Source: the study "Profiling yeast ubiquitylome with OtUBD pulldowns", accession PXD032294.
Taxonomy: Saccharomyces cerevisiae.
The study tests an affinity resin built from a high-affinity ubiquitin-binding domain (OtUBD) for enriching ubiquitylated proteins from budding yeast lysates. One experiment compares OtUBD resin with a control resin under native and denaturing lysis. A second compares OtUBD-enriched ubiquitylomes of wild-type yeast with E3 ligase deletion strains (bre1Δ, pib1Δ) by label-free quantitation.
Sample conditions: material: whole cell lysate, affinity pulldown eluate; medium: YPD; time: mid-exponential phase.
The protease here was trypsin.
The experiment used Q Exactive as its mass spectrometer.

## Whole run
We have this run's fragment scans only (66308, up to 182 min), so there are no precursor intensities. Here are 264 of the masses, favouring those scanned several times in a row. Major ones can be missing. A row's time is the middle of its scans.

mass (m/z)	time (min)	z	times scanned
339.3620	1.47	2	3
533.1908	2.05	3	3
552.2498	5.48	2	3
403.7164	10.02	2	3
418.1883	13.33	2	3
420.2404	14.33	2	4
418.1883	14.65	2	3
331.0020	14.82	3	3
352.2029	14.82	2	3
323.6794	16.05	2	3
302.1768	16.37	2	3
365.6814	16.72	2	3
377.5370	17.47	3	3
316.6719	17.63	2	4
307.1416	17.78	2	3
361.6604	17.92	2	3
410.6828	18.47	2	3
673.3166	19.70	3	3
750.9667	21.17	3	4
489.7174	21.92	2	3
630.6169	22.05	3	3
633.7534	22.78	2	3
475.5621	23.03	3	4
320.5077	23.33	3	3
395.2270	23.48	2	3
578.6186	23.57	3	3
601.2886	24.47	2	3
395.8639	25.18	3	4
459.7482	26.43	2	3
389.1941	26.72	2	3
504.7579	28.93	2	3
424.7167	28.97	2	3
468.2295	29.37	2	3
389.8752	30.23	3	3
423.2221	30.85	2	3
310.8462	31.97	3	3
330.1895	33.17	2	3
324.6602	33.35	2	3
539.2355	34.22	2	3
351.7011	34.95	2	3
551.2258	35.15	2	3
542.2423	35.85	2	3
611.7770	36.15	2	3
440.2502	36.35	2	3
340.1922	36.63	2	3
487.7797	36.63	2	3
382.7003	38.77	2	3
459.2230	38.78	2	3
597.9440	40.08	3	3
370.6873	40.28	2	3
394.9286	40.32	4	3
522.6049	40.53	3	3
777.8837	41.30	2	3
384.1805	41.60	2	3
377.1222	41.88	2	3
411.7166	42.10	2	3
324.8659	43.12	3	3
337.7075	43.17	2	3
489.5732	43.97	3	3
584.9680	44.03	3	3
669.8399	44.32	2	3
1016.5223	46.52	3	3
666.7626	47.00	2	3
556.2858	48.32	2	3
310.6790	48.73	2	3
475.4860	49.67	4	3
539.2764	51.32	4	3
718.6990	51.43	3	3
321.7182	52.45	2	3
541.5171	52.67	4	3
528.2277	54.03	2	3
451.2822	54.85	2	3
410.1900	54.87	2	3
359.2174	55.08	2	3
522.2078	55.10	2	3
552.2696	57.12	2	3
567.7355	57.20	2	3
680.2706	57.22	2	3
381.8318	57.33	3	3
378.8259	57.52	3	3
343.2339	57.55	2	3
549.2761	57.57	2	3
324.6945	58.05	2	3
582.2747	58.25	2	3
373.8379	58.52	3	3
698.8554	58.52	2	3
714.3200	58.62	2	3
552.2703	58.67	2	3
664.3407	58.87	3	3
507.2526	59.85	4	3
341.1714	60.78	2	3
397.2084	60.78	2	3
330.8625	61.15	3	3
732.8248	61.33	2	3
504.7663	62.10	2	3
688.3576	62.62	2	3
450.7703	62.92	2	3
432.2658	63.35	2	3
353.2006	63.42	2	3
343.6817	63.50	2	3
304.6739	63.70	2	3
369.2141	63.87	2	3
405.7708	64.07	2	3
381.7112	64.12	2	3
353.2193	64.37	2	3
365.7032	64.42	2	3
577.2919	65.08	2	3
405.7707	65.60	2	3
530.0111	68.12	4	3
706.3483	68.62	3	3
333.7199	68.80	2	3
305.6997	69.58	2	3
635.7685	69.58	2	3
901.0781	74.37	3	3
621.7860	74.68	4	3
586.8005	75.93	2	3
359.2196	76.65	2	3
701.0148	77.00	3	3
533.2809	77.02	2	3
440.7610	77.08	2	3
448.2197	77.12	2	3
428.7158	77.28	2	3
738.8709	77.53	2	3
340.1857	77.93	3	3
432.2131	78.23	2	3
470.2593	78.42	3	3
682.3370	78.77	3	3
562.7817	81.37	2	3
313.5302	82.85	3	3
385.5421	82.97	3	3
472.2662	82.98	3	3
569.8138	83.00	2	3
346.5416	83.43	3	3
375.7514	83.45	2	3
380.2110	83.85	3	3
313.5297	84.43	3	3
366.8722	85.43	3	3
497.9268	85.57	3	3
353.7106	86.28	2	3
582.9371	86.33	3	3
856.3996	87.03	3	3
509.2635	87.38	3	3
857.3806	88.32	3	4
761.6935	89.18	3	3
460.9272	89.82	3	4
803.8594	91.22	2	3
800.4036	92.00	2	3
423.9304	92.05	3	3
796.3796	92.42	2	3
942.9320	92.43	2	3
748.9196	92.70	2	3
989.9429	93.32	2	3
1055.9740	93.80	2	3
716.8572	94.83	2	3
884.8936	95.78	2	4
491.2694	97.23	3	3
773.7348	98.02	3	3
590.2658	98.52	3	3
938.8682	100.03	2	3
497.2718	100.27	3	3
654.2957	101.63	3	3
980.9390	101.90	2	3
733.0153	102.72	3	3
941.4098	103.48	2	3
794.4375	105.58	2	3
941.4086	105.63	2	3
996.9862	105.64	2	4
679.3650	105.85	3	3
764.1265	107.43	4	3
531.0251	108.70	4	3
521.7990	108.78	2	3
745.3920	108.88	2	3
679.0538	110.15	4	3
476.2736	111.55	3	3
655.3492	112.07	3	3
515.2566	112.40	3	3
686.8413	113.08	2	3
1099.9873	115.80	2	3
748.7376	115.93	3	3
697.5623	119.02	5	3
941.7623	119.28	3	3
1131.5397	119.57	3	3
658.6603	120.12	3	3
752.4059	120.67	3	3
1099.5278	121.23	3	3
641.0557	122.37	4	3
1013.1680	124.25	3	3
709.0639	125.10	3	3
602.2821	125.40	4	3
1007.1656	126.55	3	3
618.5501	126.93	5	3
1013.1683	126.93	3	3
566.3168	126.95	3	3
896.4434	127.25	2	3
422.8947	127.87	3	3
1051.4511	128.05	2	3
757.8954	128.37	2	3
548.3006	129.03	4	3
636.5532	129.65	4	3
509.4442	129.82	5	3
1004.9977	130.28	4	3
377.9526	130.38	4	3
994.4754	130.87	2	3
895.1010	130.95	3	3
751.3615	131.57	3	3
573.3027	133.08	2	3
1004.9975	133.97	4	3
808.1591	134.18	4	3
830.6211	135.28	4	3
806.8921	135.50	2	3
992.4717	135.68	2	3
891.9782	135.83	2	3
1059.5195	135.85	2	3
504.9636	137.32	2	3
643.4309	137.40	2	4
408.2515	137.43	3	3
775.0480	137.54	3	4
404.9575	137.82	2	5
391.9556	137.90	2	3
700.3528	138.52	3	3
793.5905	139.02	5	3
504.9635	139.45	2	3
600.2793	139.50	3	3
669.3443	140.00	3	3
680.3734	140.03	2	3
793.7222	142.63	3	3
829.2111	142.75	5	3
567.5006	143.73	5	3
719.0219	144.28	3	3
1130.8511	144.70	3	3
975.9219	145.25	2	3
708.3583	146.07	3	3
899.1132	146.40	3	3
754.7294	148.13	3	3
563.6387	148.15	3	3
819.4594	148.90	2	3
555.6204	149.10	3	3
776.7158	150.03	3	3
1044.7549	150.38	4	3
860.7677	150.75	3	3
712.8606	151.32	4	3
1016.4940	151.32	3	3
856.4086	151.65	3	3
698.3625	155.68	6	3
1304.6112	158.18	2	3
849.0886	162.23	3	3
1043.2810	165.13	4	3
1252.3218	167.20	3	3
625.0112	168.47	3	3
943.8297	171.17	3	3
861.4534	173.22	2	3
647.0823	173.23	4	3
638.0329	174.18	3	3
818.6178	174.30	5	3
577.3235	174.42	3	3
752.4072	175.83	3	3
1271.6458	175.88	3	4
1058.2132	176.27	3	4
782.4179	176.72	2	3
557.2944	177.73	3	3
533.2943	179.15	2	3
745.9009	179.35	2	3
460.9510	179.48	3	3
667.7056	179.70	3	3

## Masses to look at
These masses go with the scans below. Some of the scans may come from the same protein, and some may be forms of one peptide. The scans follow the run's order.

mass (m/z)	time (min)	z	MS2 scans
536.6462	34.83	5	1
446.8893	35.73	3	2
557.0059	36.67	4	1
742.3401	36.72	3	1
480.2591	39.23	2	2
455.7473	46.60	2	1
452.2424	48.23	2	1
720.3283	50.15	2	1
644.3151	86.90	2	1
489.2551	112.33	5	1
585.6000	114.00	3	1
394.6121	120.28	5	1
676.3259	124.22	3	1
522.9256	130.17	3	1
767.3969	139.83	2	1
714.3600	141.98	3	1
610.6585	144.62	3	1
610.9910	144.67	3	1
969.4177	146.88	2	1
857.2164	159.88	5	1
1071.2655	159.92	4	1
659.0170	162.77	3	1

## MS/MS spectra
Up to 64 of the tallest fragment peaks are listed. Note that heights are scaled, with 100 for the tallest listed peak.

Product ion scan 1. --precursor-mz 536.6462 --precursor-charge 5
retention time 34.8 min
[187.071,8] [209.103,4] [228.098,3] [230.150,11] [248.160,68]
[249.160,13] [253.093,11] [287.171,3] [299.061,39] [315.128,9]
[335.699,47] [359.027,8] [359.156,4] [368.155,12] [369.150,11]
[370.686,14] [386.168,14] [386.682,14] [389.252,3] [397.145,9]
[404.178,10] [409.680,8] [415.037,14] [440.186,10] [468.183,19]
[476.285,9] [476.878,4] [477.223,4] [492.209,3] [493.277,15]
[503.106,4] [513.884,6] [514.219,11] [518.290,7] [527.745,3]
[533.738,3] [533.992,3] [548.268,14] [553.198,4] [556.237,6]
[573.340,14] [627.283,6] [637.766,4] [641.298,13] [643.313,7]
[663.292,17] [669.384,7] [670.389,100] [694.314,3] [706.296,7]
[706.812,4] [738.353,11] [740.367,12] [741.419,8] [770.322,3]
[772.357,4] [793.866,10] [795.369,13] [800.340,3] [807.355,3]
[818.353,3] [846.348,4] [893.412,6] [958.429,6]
Peptide call: GSDHAPSGHHQYHQLINHDANDTK
ID confidence: near certain
Not ruled out: n/a
Source protein: Tricalbin-3 (TCB3, Q03640)
Fragment annotation: y2 248.160; b5 468.183; y6 663.292; y5 548.268; b14^3+ M+1 514.219; y2-H2O 230.150; a4 369.150; a5 440.186; b4 397.145; b13^2+ 706.296; b14^3+ 513.884; b17^3+ 627.283; b11^2+ 556.237; b12^2+ 637.766; y4 477.223; b9 846.348; b14^2+ 770.322; b15-NH3^2+ 818.353; b10^2+ 492.209; y7 800.340

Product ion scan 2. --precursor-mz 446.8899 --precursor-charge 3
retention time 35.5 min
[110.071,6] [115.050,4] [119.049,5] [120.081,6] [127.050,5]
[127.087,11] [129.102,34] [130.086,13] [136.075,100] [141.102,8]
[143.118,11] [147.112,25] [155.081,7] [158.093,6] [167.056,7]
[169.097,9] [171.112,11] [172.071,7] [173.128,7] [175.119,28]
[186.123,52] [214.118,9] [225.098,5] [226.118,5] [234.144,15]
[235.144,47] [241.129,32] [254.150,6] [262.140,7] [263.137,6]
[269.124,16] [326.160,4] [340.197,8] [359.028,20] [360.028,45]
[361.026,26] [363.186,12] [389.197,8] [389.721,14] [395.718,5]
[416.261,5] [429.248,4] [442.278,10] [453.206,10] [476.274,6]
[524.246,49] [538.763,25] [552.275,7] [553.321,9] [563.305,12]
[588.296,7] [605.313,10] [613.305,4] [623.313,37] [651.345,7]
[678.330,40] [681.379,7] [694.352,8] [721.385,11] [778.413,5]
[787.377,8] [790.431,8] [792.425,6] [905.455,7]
Peptide call: YVGNN[Deamidated]GKEEISK
ID confidence: very likely
Not ruled out: n/a
Source protein: Tricalbin-3 (TCB3, Q03640)
Fragment annotation: immonium Y 136.075; a2 235.144; y1-H2O 129.102; y1 147.112; y10^2+ 538.763; y2 234.144; y1-NH3 130.086; y5 605.313; y7 790.431; y11^2+ 588.296; y8 905.455; y4 476.274; b2 263.137; y7^2+ 395.718

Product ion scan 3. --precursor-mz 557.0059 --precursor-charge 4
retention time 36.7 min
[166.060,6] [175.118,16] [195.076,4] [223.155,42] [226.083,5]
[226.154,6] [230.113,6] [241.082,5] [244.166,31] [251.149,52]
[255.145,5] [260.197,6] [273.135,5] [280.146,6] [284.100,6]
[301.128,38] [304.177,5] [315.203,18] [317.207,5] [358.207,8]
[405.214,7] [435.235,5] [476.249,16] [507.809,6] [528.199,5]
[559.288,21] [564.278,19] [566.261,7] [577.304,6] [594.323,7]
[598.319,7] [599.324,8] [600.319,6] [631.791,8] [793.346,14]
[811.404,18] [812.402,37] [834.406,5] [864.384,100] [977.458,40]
Peptide call: KFEATQEENEQEM[Oxidation]EKNPK
ID confidence: very likely
Not ruled out: n/a
Source protein: Tricalbin-3 (TCB3, Q03640)
Fragment annotation: y2 244.166; b5-H2O 559.288; b4 476.249; y3 358.207; y10^2+ 631.791; y9-NH3^2+ 566.261; b3 405.214; y5-NH3 598.319; b5-H2O^2+ 280.146; b4-NH3^2+ 230.113; b5 577.304; y2-H2O 226.154; b7 834.406
Probable co-eluting peptide: HLANDEYPR (2+), giving y1 175.118; b2 251.149; y3 435.235; y4 564.278; y6 793.346; y7 864.384

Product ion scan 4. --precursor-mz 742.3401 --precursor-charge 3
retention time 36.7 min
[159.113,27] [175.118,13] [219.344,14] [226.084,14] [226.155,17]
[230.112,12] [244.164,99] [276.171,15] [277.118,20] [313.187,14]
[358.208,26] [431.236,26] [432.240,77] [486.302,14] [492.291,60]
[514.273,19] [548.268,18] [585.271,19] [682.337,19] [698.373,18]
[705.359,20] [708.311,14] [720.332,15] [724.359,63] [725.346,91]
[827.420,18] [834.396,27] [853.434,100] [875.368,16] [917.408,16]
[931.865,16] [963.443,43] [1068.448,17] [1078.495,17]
Same neutral mass as scan 3, in a different charge state and at about the same time. Recurring here: that scan's b7, y2 and y3.
Peptide call: KFEATQEENEQEM[Oxidation]EKNPK
ID confidence: very likely
Not ruled out: n/a
Source protein: Tricalbin-3 (TCB3, Q03640)
Fragment annotation: y2 244.164; b8 963.443; b7 834.396; y3 358.208; b6 705.359; y7-CH4SO 827.420; y2-H2O 226.155; y14^2+ 875.368; b2 276.171; y4 486.302; b4-NH3^2+ 230.112

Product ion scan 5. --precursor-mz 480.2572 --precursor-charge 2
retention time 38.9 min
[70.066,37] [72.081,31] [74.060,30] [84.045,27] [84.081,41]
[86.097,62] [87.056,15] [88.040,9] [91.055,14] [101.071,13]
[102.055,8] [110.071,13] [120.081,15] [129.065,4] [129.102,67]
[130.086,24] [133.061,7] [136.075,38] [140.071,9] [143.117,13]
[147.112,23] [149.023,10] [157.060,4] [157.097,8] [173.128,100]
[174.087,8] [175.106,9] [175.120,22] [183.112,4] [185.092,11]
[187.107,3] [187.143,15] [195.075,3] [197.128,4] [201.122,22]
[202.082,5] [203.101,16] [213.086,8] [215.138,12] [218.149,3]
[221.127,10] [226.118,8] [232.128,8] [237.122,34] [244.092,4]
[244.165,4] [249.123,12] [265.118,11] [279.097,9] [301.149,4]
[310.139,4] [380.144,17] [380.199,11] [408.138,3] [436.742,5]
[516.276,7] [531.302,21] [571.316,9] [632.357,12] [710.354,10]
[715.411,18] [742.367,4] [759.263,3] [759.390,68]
Peptide call: SLGGNPMKR
ID confidence: very likely
Not ruled out: n/a
Source protein: Tricalbin-3 (TCB3, Q03640)
Fragment annotation: a2 173.128; y7 759.390; immonium L/I 86.097; immonium K-NH3 84.081; immonium P 70.066; y1 175.120; b2 201.122; y4 531.302; immonium N 87.056; y7^2+ 380.199; y8^2+ 436.742; y7-NH3 742.367; b2-H2O 183.112

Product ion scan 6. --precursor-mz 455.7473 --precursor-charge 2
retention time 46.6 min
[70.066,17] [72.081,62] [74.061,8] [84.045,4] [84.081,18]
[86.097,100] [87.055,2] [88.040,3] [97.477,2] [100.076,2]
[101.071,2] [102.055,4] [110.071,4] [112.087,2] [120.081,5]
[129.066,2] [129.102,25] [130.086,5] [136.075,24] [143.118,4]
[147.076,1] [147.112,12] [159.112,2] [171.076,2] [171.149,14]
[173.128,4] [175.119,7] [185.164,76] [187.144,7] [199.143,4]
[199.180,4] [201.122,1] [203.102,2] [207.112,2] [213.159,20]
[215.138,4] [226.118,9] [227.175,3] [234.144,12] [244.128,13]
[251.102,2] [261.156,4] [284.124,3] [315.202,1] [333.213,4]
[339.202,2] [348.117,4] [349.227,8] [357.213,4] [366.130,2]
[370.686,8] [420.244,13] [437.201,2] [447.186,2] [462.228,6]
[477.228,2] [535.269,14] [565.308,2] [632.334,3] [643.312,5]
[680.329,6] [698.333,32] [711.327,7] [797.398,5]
Peptide call: LVYN[Deamidated]SVSK
ID confidence: near certain
Not ruled out: n/a
Source protein: Arginase (CAR1, P00812)
Fragment annotation: immonium L/I 86.097; a2 185.164; immonium V 72.081; y6 698.333; y1-H2O 129.102; immonium Y 136.075; b2 213.159; immonium K-NH3 84.081; y5 535.269; y4 420.244; y2 234.144; y1 147.112; y6-H2O 680.329; y1-NH3 130.086; y7 797.398; y3 333.213; internal YN[Deamidated]S-H2O 348.117; internal YN[Deamidated]S 366.130; y3-H2O 315.202

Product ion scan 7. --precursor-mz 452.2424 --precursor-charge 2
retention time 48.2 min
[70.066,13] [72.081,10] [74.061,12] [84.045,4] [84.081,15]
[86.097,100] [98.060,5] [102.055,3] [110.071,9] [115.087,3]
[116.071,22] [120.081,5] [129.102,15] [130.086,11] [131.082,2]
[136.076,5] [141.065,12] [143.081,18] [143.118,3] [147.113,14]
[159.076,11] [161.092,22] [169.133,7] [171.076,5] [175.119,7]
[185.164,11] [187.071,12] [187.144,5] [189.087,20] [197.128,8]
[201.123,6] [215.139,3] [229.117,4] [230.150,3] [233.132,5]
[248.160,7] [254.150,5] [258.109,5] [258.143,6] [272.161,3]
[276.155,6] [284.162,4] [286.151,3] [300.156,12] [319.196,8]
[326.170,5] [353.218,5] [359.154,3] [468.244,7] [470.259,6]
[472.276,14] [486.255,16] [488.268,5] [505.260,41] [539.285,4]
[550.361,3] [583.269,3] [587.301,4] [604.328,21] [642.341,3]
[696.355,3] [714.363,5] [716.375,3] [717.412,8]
Peptide call: ADLVGEATK
ID confidence: near certain
Not ruled out: n/a
Source protein: Arginase (CAR1, P00812)
Fragment annotation: immonium L/I 86.097; y5 505.260; y6 604.328; immonium K-NH3 84.081; y1-H2O 129.102; y1 147.113; b2 187.071; b3 300.156; immonium T 74.061; y1-NH3 130.086; a2 159.076; immonium V 72.081; y7 717.412; y3 319.196; y2 248.160; internal DL-CO 201.123; internal GEA 258.109; y6-NH3 587.301; internal DL 229.117; immonium E-H2O 84.045; immonium E 102.055; internal GEAT 359.154; a3 272.161; y2-H2O 230.150

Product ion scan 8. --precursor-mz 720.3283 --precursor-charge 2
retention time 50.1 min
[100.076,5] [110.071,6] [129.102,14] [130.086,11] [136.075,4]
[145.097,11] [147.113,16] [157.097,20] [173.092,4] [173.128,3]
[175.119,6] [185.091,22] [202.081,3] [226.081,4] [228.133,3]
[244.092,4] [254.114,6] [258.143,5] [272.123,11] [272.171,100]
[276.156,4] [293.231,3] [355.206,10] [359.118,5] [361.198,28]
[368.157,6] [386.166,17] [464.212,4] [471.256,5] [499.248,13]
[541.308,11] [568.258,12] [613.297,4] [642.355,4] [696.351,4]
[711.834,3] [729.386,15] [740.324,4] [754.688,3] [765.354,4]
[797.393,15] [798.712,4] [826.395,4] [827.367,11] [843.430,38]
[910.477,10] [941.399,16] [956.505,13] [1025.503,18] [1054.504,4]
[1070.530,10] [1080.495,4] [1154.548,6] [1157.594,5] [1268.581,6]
Peptide call: SPSNLNSTSVT[Phospho]PR
ID confidence: very likely
Not ruled out: SPSNLNSTS[Phospho]VTPR [long shot]
Source protein: Tricalbin-3 (TCB3, Q03640)
Fragment annotation under the best match: y2 272.171; y8-H3PO4 843.430; b2 185.091; a2 157.097; b4 386.166; y8 941.399; y7-H3PO4 729.386; y9-H3PO4 956.505; b5 499.248; y5-H3PO4 541.308; y7 827.367; b3 272.123; y3-H3PO4 355.206; y1 175.119; b3-H2O 254.114; b4-H2O 368.157; y11-H3PO4 1157.594; a5 471.256; y6 740.324; y9 1054.504; y6-H3PO4 642.355; b6 613.297; internal SN 202.081; internal NL 228.133

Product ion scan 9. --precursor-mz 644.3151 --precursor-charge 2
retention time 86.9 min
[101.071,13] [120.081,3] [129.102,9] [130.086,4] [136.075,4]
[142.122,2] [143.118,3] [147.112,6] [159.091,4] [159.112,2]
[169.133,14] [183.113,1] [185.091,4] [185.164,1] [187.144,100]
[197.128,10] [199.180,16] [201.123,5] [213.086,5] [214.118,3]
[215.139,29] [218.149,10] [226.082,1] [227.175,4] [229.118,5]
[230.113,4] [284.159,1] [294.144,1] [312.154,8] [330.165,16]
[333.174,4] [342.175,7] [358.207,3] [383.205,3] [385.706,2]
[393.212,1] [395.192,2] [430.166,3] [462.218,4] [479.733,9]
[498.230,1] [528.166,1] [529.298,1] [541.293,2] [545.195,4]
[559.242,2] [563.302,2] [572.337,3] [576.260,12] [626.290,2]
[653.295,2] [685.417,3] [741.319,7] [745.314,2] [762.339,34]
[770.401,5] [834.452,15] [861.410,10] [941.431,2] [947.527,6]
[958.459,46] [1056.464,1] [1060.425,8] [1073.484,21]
Peptide call: TLDPVWNEDAK
ID confidence: near certain
Not ruled out: n/a
Source protein: Tricalbin-3 (TCB3, Q03640)
Fragment annotation: a2 187.144; y8 958.459; y6 762.339; b2 215.139; y9 1073.484; b3 330.165; y5 576.260; y2 218.149; y7 861.410; b2-H2O 197.128; y1-H2O 129.102; y8^2+ 479.733; b3-H2O 312.154; internal PVWNED 741.319; y1 147.112; internal DP 213.086; y2-NH3 201.123; internal LD 229.118; internal DP-CO 185.091; y3 333.174; immonium W 159.091; internal WNED 545.195; y1-NH3 130.086; y4 462.218; internal PVW 383.205; internal PVWNE 626.290; y8-NH3 941.431; y6-NH3 745.314; y9-NH3 1056.464; internal DPVW 498.230

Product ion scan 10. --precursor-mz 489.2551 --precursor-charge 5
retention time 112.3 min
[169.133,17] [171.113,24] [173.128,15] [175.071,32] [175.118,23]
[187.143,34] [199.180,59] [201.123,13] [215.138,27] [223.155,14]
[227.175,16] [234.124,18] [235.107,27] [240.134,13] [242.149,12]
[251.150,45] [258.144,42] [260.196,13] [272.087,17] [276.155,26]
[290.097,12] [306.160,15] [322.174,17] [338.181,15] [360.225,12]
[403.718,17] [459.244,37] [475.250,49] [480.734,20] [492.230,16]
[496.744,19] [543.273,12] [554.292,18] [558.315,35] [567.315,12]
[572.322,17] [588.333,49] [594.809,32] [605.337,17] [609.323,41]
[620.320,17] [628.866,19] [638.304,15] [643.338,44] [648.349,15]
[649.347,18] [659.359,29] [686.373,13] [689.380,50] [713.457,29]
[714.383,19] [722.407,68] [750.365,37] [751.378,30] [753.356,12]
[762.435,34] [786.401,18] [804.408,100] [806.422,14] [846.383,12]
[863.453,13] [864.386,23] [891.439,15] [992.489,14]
Peptide call: GILHYSLHWFPVKEDKSEEK
ID confidence: very likely
Not ruled out: n/a
Source protein: Tricalbin-3 (TCB3, Q03640)
Fragment annotation: y2-H2O 258.144; y10^2+ 594.809; y2 276.155; b2 171.113; y7 864.386; y8^2+ 496.744; b9^2+ 554.292; y5 620.320; y4 492.230; y8 992.489; y7-H2O 846.383

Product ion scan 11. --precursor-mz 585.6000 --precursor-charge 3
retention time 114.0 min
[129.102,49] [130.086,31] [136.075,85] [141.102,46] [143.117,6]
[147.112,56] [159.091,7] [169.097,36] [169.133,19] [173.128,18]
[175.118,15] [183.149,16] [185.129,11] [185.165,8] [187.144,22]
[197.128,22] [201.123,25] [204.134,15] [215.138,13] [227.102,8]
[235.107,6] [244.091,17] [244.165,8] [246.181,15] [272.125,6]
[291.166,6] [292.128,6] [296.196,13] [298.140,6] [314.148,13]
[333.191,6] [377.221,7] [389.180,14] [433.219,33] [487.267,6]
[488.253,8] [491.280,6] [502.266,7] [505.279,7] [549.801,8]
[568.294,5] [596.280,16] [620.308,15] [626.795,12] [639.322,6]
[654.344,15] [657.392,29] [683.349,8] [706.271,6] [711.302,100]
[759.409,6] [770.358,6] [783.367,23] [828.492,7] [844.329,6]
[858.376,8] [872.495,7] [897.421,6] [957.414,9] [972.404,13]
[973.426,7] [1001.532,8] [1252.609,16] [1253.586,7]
Peptide call: RFEYDFNYDQMVK
ID confidence: near certain
Not ruled out: n/a
Source protein: Ubiquitin carboxyl-terminal hydrolase 15 (UBP15, P50101)
Fragment annotation: b5 711.302; immonium Y 136.075; y1 147.112; y1-H2O 129.102; b3 433.219; y1-NH3 130.086; y6 783.367; internal DQ 244.091; b4 596.280; y2 246.181; y5 620.308; y4-NH3 488.253; b6 858.376; y3 377.221; y4 505.279; y4-H2O 487.267; y7 897.421

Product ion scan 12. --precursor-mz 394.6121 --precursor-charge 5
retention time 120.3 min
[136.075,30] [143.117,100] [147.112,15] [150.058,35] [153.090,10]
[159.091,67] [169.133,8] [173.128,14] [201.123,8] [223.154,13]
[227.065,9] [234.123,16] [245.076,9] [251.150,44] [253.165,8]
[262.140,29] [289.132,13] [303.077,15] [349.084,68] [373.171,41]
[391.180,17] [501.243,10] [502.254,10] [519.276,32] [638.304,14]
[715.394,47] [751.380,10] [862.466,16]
Peptide call: GILHYSLHWFPVKEDK
ID confidence: very likely
Not ruled out: n/a
Source protein: Tricalbin-3 (TCB3, Q03640)
Fragment annotation: a2 143.117; immonium W 159.091; y6 715.394; internal LH 251.150; y3-H2O 373.171; y4 519.276; immonium Y 136.075; y2 262.140; y3 391.180; y7 862.466; y1 147.112; internal SL-CO 173.128; internal LH-CO 223.154; internal LHYS 501.243; y4-NH3 502.254; internal ED-H2O 227.065; internal ED 245.076; internal SL 201.123

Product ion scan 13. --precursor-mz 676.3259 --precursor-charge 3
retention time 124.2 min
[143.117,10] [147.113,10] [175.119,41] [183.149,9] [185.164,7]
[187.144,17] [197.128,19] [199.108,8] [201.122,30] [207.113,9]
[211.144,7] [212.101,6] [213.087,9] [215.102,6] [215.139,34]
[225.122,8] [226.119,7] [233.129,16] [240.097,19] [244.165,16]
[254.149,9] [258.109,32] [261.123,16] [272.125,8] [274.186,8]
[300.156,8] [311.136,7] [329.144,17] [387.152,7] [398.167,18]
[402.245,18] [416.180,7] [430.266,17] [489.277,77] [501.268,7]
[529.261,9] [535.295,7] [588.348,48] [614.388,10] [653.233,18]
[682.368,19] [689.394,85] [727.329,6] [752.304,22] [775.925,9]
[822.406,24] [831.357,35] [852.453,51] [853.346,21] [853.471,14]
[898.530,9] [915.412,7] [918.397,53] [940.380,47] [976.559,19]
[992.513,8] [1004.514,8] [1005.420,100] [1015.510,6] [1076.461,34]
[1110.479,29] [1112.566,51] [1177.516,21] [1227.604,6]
Peptide call: GDLSGVGDVDPYYTVSLNR
ID confidence: near certain
Not ruled out: n/a
Source protein: Tricalbin-3 (TCB3, Q03640)
Fragment annotation: y6 689.394; y4 489.277; y7 852.453; y9 1112.566; y5 588.348; y1 175.119; y3 402.245; internal GVGD 329.144; b6 529.261; internal VGD 272.125; a6 501.268; b10 915.412; internal GDVD 387.152; y8 1015.510; y10 1227.604
Probable co-eluting peptide: SSTASSC[Methylthio]FNFVR (2+), giving y2 274.186; y4 535.295; y5 682.368; y7 918.397; y8 1005.420; y9 1076.461; y10 1177.516

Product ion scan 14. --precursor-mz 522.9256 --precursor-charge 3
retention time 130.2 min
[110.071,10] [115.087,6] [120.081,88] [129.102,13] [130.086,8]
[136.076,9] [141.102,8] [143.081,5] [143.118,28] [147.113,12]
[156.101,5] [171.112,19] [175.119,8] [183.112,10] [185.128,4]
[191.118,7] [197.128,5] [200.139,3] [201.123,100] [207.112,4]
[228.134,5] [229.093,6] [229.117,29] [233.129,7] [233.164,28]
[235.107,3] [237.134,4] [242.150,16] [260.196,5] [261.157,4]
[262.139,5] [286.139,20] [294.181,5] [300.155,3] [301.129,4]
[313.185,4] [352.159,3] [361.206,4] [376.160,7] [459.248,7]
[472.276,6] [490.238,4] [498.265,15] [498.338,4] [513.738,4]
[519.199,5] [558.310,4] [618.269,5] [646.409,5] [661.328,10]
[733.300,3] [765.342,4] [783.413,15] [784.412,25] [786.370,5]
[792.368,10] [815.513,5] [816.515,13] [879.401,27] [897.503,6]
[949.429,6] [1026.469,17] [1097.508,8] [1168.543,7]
Peptide call: DLGIAAFSMYHVDK
ID confidence: near certain
Not ruled out: n/a
Source protein: Arginase (CAR1, P00812)
Fragment annotation: a2 201.123; immonium F 120.081; b2 229.117; internal LG-CO 143.118; y7 879.401; b3 286.139; internal LG 171.112; y8 1026.469; internal GIA 242.150; y4 498.265; y1-H2O 129.102; y1 147.113; y5 661.328; immonium H 110.071; y6 792.368; immonium Y 136.076; y9 1097.508; y1-NH3 130.086; y10 1168.543; internal AA-CO 115.087; internal AA 143.081; y2 262.139; internal SMYH 519.199; y3 361.206; internal YH 301.129; internal IA 185.128; internal FS-CO 207.112; internal GIAA 313.185; internal HV 237.134; y8^2+ 513.738; internal HVD 352.159; internal FS 235.107

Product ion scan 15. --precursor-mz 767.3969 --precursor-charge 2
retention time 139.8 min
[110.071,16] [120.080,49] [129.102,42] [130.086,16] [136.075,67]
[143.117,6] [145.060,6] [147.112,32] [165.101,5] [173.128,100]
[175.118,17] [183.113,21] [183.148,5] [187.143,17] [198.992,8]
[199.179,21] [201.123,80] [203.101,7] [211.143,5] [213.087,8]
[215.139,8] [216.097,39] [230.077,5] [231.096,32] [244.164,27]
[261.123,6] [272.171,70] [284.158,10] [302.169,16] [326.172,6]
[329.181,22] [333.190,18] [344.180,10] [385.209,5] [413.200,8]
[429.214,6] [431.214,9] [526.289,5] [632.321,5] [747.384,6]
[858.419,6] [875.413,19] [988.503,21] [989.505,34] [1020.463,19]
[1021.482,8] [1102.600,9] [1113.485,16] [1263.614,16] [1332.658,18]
Peptide call: no peptide assigned

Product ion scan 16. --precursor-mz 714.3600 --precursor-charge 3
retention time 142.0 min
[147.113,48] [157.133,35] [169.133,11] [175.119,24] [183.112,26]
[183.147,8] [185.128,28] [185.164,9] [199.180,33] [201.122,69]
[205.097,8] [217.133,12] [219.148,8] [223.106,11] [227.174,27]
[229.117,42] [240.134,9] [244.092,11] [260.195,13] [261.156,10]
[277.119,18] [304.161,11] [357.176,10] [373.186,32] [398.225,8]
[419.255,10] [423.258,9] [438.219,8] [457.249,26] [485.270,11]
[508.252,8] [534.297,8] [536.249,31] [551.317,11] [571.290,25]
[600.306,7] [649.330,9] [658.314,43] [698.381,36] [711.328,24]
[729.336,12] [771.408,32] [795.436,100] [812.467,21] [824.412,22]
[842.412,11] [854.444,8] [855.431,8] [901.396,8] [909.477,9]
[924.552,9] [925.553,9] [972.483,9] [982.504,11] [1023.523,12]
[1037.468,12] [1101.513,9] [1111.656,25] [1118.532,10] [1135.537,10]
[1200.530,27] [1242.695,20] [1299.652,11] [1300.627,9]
Peptide call: EVEKNELFENNPFQYIK
ID confidence: near certain
Not ruled out: n/a
Source protein: Rho-GTPase-activating protein LRG1 (LRG1, P35688)
Fragment annotation: y6 795.436; a2 201.122; y1 147.113; b2 229.117; y5 698.381; internal PFQ 373.186; internal PFQY 536.249; b6-H2O 711.328; b7-H2O 824.412; internal FE 277.119; y2 260.195; b6 729.336; y8 1023.523; internal KNEL 485.270; y4 551.317; b7 842.412; internal NE 244.092; b9 1118.532; internal LF 261.156; internal NEL 357.176; y9-NH3 1135.537; internal PFQYI 649.330; b9-NH3 1101.513; y3 423.258; y7 909.477; y4-NH3 534.297; y6^2+ 398.225

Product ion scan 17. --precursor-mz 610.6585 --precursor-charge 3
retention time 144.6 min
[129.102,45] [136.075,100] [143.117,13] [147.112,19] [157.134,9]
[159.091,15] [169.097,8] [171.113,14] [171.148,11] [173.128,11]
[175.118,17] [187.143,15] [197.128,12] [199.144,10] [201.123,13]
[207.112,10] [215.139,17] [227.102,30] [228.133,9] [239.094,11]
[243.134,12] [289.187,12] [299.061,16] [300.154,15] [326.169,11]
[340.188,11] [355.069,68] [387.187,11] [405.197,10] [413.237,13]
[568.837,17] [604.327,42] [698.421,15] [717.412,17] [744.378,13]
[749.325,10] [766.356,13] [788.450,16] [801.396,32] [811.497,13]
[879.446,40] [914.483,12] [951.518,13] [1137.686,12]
Peptide call: SAIHNWGLYALDSIAAK
ID confidence: very likely
Not ruled out: n/a
Source protein: Histone-lysine N-methyltransferase, H3 lysine-4 specific (SET1, P38827)
Fragment annotation: immonium Y 136.075; y1-H2O 129.102; y6 604.327; b8 879.446; y1 147.112; y7 717.412; y8 788.450; internal ALD 300.154; immonium W 159.091; y2-NH3 201.123; b7 766.356; y9 951.518; y3 289.187; internal ALDS 387.187; b7-NH3 749.325

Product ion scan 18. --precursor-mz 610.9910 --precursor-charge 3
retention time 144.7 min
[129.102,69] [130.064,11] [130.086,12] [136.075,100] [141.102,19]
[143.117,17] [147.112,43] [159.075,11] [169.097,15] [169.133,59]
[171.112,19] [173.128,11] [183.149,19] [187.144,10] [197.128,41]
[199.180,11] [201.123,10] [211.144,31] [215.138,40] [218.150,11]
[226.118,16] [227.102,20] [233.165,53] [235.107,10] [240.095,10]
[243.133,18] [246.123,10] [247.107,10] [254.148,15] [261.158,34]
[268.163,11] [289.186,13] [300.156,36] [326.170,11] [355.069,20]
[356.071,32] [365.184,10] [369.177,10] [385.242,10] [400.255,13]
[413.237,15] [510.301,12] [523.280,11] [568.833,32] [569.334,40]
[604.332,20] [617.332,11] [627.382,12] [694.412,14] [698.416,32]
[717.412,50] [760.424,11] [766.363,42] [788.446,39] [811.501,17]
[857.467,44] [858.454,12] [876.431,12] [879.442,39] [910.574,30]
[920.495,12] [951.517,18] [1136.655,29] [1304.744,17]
Peptide call: SAIHNWGLYALDSIAAK picked at isotope +1
ID confidence: near certain
Not ruled out: n/a
Source protein: Histone-lysine N-methyltransferase, H3 lysine-4 specific (SET1, P38827)
Fragment annotation: immonium Y 136.075; y1-H2O 129.102; y7 717.412; y1 147.112; b7 766.363; y8 788.446; b8 879.442; internal ALD 300.156; y6 604.332; y9 951.517; b3-H2O 254.148; y3 289.186; y1-NH3 130.086; b2 159.075; y2 218.150; y2-NH3 201.123; y4-NH3 385.242

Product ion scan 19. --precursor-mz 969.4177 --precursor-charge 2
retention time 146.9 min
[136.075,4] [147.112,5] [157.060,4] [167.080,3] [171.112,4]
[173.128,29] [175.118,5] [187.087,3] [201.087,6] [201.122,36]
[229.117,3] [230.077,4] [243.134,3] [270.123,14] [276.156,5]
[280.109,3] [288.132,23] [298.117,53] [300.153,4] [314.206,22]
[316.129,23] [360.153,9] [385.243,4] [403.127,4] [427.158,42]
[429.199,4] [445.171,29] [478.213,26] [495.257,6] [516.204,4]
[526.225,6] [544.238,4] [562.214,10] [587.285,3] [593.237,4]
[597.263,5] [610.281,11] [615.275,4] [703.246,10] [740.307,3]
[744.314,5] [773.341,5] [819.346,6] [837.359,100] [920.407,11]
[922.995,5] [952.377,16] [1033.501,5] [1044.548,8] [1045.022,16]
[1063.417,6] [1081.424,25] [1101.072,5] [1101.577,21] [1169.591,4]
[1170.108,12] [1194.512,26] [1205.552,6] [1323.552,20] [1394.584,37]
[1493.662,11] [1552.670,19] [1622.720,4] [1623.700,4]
Peptide call: EWEVAEIEDPFDSDEK
ID confidence: near certain
Not ruled out: n/a
Source protein: Tricalbin-3 (TCB3, Q03640)
Fragment annotation: y7 837.359; b2-H2O 298.117; b3-H2O 427.158; y12 1394.584; internal EV-CO 201.122; b3 445.171; y10 1194.512; y4 478.213; y9 1081.424; b2 316.129; a2 288.132; y11 1323.552; y8 952.377; y13 1493.662; internal PFDSD 562.214; internal DPF 360.153; y7-H2O 819.346; b4-H2O 526.225; y9-H2O 1063.417; internal AE 201.087; b5-H2O 597.263; b6 744.314; y2 276.156; y1 147.112; y14 1622.720; y5 593.237; internal EVAE 429.199; b5 615.275; b4 544.238; internal EVA 300.153; internal VA 171.112; a5 587.285; internal EI 243.134; y6 740.307; internal EV 229.117

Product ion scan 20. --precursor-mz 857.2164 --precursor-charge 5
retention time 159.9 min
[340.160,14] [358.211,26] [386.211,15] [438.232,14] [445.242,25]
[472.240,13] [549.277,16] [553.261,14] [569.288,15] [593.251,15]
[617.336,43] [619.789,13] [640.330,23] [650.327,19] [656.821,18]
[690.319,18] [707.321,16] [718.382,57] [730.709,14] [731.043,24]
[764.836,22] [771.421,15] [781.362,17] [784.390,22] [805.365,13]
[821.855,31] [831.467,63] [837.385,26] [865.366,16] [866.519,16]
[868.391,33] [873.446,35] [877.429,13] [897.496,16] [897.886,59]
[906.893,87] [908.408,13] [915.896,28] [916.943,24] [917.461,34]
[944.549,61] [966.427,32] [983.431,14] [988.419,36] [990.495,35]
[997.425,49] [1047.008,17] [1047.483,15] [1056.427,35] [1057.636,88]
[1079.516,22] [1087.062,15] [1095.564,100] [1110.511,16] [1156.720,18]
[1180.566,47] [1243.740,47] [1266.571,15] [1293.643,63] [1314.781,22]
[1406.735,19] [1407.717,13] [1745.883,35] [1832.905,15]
Peptide call: SIYHSDTDHPIFDNSTYVPIFSPNQILTLEFHDYQK
ID confidence: near certain
Not ruled out: n/a
Source protein: Tricalbin-3 (TCB3, Q03640)
Fragment annotation: y18^2+ 1095.564; b16-H2O^2+ 906.893; y10 1293.643; b17^2+ 997.425; y9 1180.566; b17-H2O^2+ 988.419; y16^2+ 990.495; y14 1745.883; b9 1056.427; y14^2+ 873.446; y7 966.427; b14^2+ 821.855; b16^2+ 915.896; internal PIF 358.211; y6 837.385; internal PIFS 445.242; y18^3+ M+1 731.043; y8 1079.516; b13^2+ 764.836; y11 1406.735; y5 690.319; b12^2+ 707.321; b15^2+ 865.366; y15 1832.905; y18-NH3^2+ 1087.062; b11 1266.571; y18^3+ 730.709; internal PNQ 340.160; y4 553.261; y3 438.232

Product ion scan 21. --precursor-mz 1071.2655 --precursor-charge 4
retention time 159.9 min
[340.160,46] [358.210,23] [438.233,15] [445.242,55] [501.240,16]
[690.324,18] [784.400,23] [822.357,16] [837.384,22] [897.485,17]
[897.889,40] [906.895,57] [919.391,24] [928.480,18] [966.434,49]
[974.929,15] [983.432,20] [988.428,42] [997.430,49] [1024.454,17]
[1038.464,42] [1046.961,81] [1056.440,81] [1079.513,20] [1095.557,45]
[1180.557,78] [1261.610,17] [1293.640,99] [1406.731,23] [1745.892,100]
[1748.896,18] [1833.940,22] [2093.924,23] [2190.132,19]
The same neutral mass as scan 20, at another charge and at about the same time. Recurring here: that scan's y6, y7, y8, y9, y10, y11, y14 and y18^2+.
Peptide call: SIYHSDTDHPIFDNSTYVPIFSPNQILTLEFHDYQK
ID confidence: very likely
Not ruled out: n/a
Source protein: Tricalbin-3 (TCB3, Q03640)
Fragment annotation: y14 1745.892; y10 1293.640; b18^2+ 1046.961; b9 1056.440; y9 1180.557; b16-H2O^2+ 906.895; internal PIFS 445.242; b17^2+ 997.430; y7 966.434; internal PNQ 340.160; y18^2+ 1095.557; b17-H2O^2+ 988.428; b18-NH3^2+ 1038.464; b8 919.391; internal PIF 358.210; y11 1406.731; y6 837.384; y8 1079.513; y18 2190.132; y5 690.324; b4 501.240; y3 438.233

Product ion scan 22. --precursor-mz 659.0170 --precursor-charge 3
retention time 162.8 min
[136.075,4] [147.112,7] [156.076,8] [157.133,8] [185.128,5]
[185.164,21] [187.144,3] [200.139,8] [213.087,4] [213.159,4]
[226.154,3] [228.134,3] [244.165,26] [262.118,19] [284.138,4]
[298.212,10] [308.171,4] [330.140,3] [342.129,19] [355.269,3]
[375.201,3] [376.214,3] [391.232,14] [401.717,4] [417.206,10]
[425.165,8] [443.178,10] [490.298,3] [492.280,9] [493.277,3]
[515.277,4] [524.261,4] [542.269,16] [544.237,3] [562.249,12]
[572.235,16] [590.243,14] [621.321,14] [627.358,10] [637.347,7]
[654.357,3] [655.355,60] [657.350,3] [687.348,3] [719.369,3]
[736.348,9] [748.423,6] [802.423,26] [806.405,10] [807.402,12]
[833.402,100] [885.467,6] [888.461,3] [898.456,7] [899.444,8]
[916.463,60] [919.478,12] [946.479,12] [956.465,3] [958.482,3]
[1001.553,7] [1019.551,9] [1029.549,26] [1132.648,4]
Peptide call: HGISFLFNLIPDETFPK
ID confidence: near certain
Not ruled out: n/a
Source protein: Ubiquitin carboxyl-terminal hydrolase 15 (UBP15, P50101)
Fragment annotation: y7 833.402; b6 655.355; b8 916.463; b7 802.423; y2 244.165; b9 1029.549; internal PDE 342.129; internal FN 262.118; b5 542.269; internal PDETF 590.243; y3 391.232; y5 621.321; y8 946.479; a6 627.358; y7^2+ 417.206; internal PDET 443.178; y4 492.280; y6 736.348; b8-NH3 899.444; internal NL-CO 200.139; a9 1001.553; y1 147.112; b6-H2O 637.347; b8-H2O 898.456; internal PD 213.087; b5-H2O 524.261; b7^2+ 401.717; b9^2+ 515.277; b3 308.171; internal NL 228.134; internal LFN 375.201; y2-H2O 226.154

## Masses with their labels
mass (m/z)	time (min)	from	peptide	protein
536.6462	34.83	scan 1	GSDHAPSGHHQYHQLINHDANDTK	TCB3
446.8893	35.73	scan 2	YVGNN[Deamidated]GKEEISK	TCB3
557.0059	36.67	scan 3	KFEATQEENEQEM[Oxidation]EKNPK	TCB3
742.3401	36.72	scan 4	KFEATQEENEQEM[Oxidation]EKNPK	TCB3
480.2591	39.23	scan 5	SLGGNPMKR	TCB3
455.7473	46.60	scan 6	LVYN[Deamidated]SVSK	CAR1
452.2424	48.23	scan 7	ADLVGEATK	CAR1
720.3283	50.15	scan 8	SPSNLNSTSVT[Phospho]PR (site uncertain)	TCB3
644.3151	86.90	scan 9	TLDPVWNEDAK	TCB3
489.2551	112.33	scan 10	GILHYSLHWFPVKEDKSEEK	TCB3
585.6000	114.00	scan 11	RFEYDFNYDQMVK	UBP15
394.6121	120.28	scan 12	GILHYSLHWFPVKEDK	TCB3
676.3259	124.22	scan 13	GDLSGVGDVDPYYTVSLNR	TCB3
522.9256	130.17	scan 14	DLGIAAFSMYHVDK	CAR1
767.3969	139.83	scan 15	unassigned	-
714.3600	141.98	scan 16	EVEKNELFENNPFQYIK	LRG1
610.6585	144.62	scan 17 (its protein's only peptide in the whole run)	SAIHNWGLYALDSIAAK	SET1 (rests on one peptide)
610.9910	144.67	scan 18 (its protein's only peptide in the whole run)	SAIHNWGLYALDSIAAK picked at isotope +1	SET1 (rests on one peptide)
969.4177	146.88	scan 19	EWEVAEIEDPFDSDEK	TCB3
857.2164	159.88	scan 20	SIYHSDTDHPIFDNSTYVPIFSPNQILTLEFHDYQK	TCB3
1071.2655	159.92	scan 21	SIYHSDTDHPIFDNSTYVPIFSPNQILTLEFHDYQK	TCB3
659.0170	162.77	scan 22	HGISFLFNLIPDETFPK	UBP15

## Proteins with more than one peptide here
- Scans 1, 2, 3, 4, 5, 8, 9, 10, 12, 13, 19, 20 and 21: 11 peptides of Tricalbin-3 (TCB3, Q03640). These scans cover residues 40-63, 607-626, 811-829, 835-870, 897-908, 957-990, 1177-1187, 1307-1315 and 1340-1352 of its 1545 residues.
- Scans 6, 7 and 14: 3 peptides of Arginase (CAR1, P00812). These scans cover residues 92-108 and 214-227 of its 333 residues.
- Scans 11 and 22: 2 peptides of Ubiquitin carboxyl-terminal hydrolase 15 (UBP15, P50101). These scans cover residues 399-411 and 1133-1149 of its 1230 residues.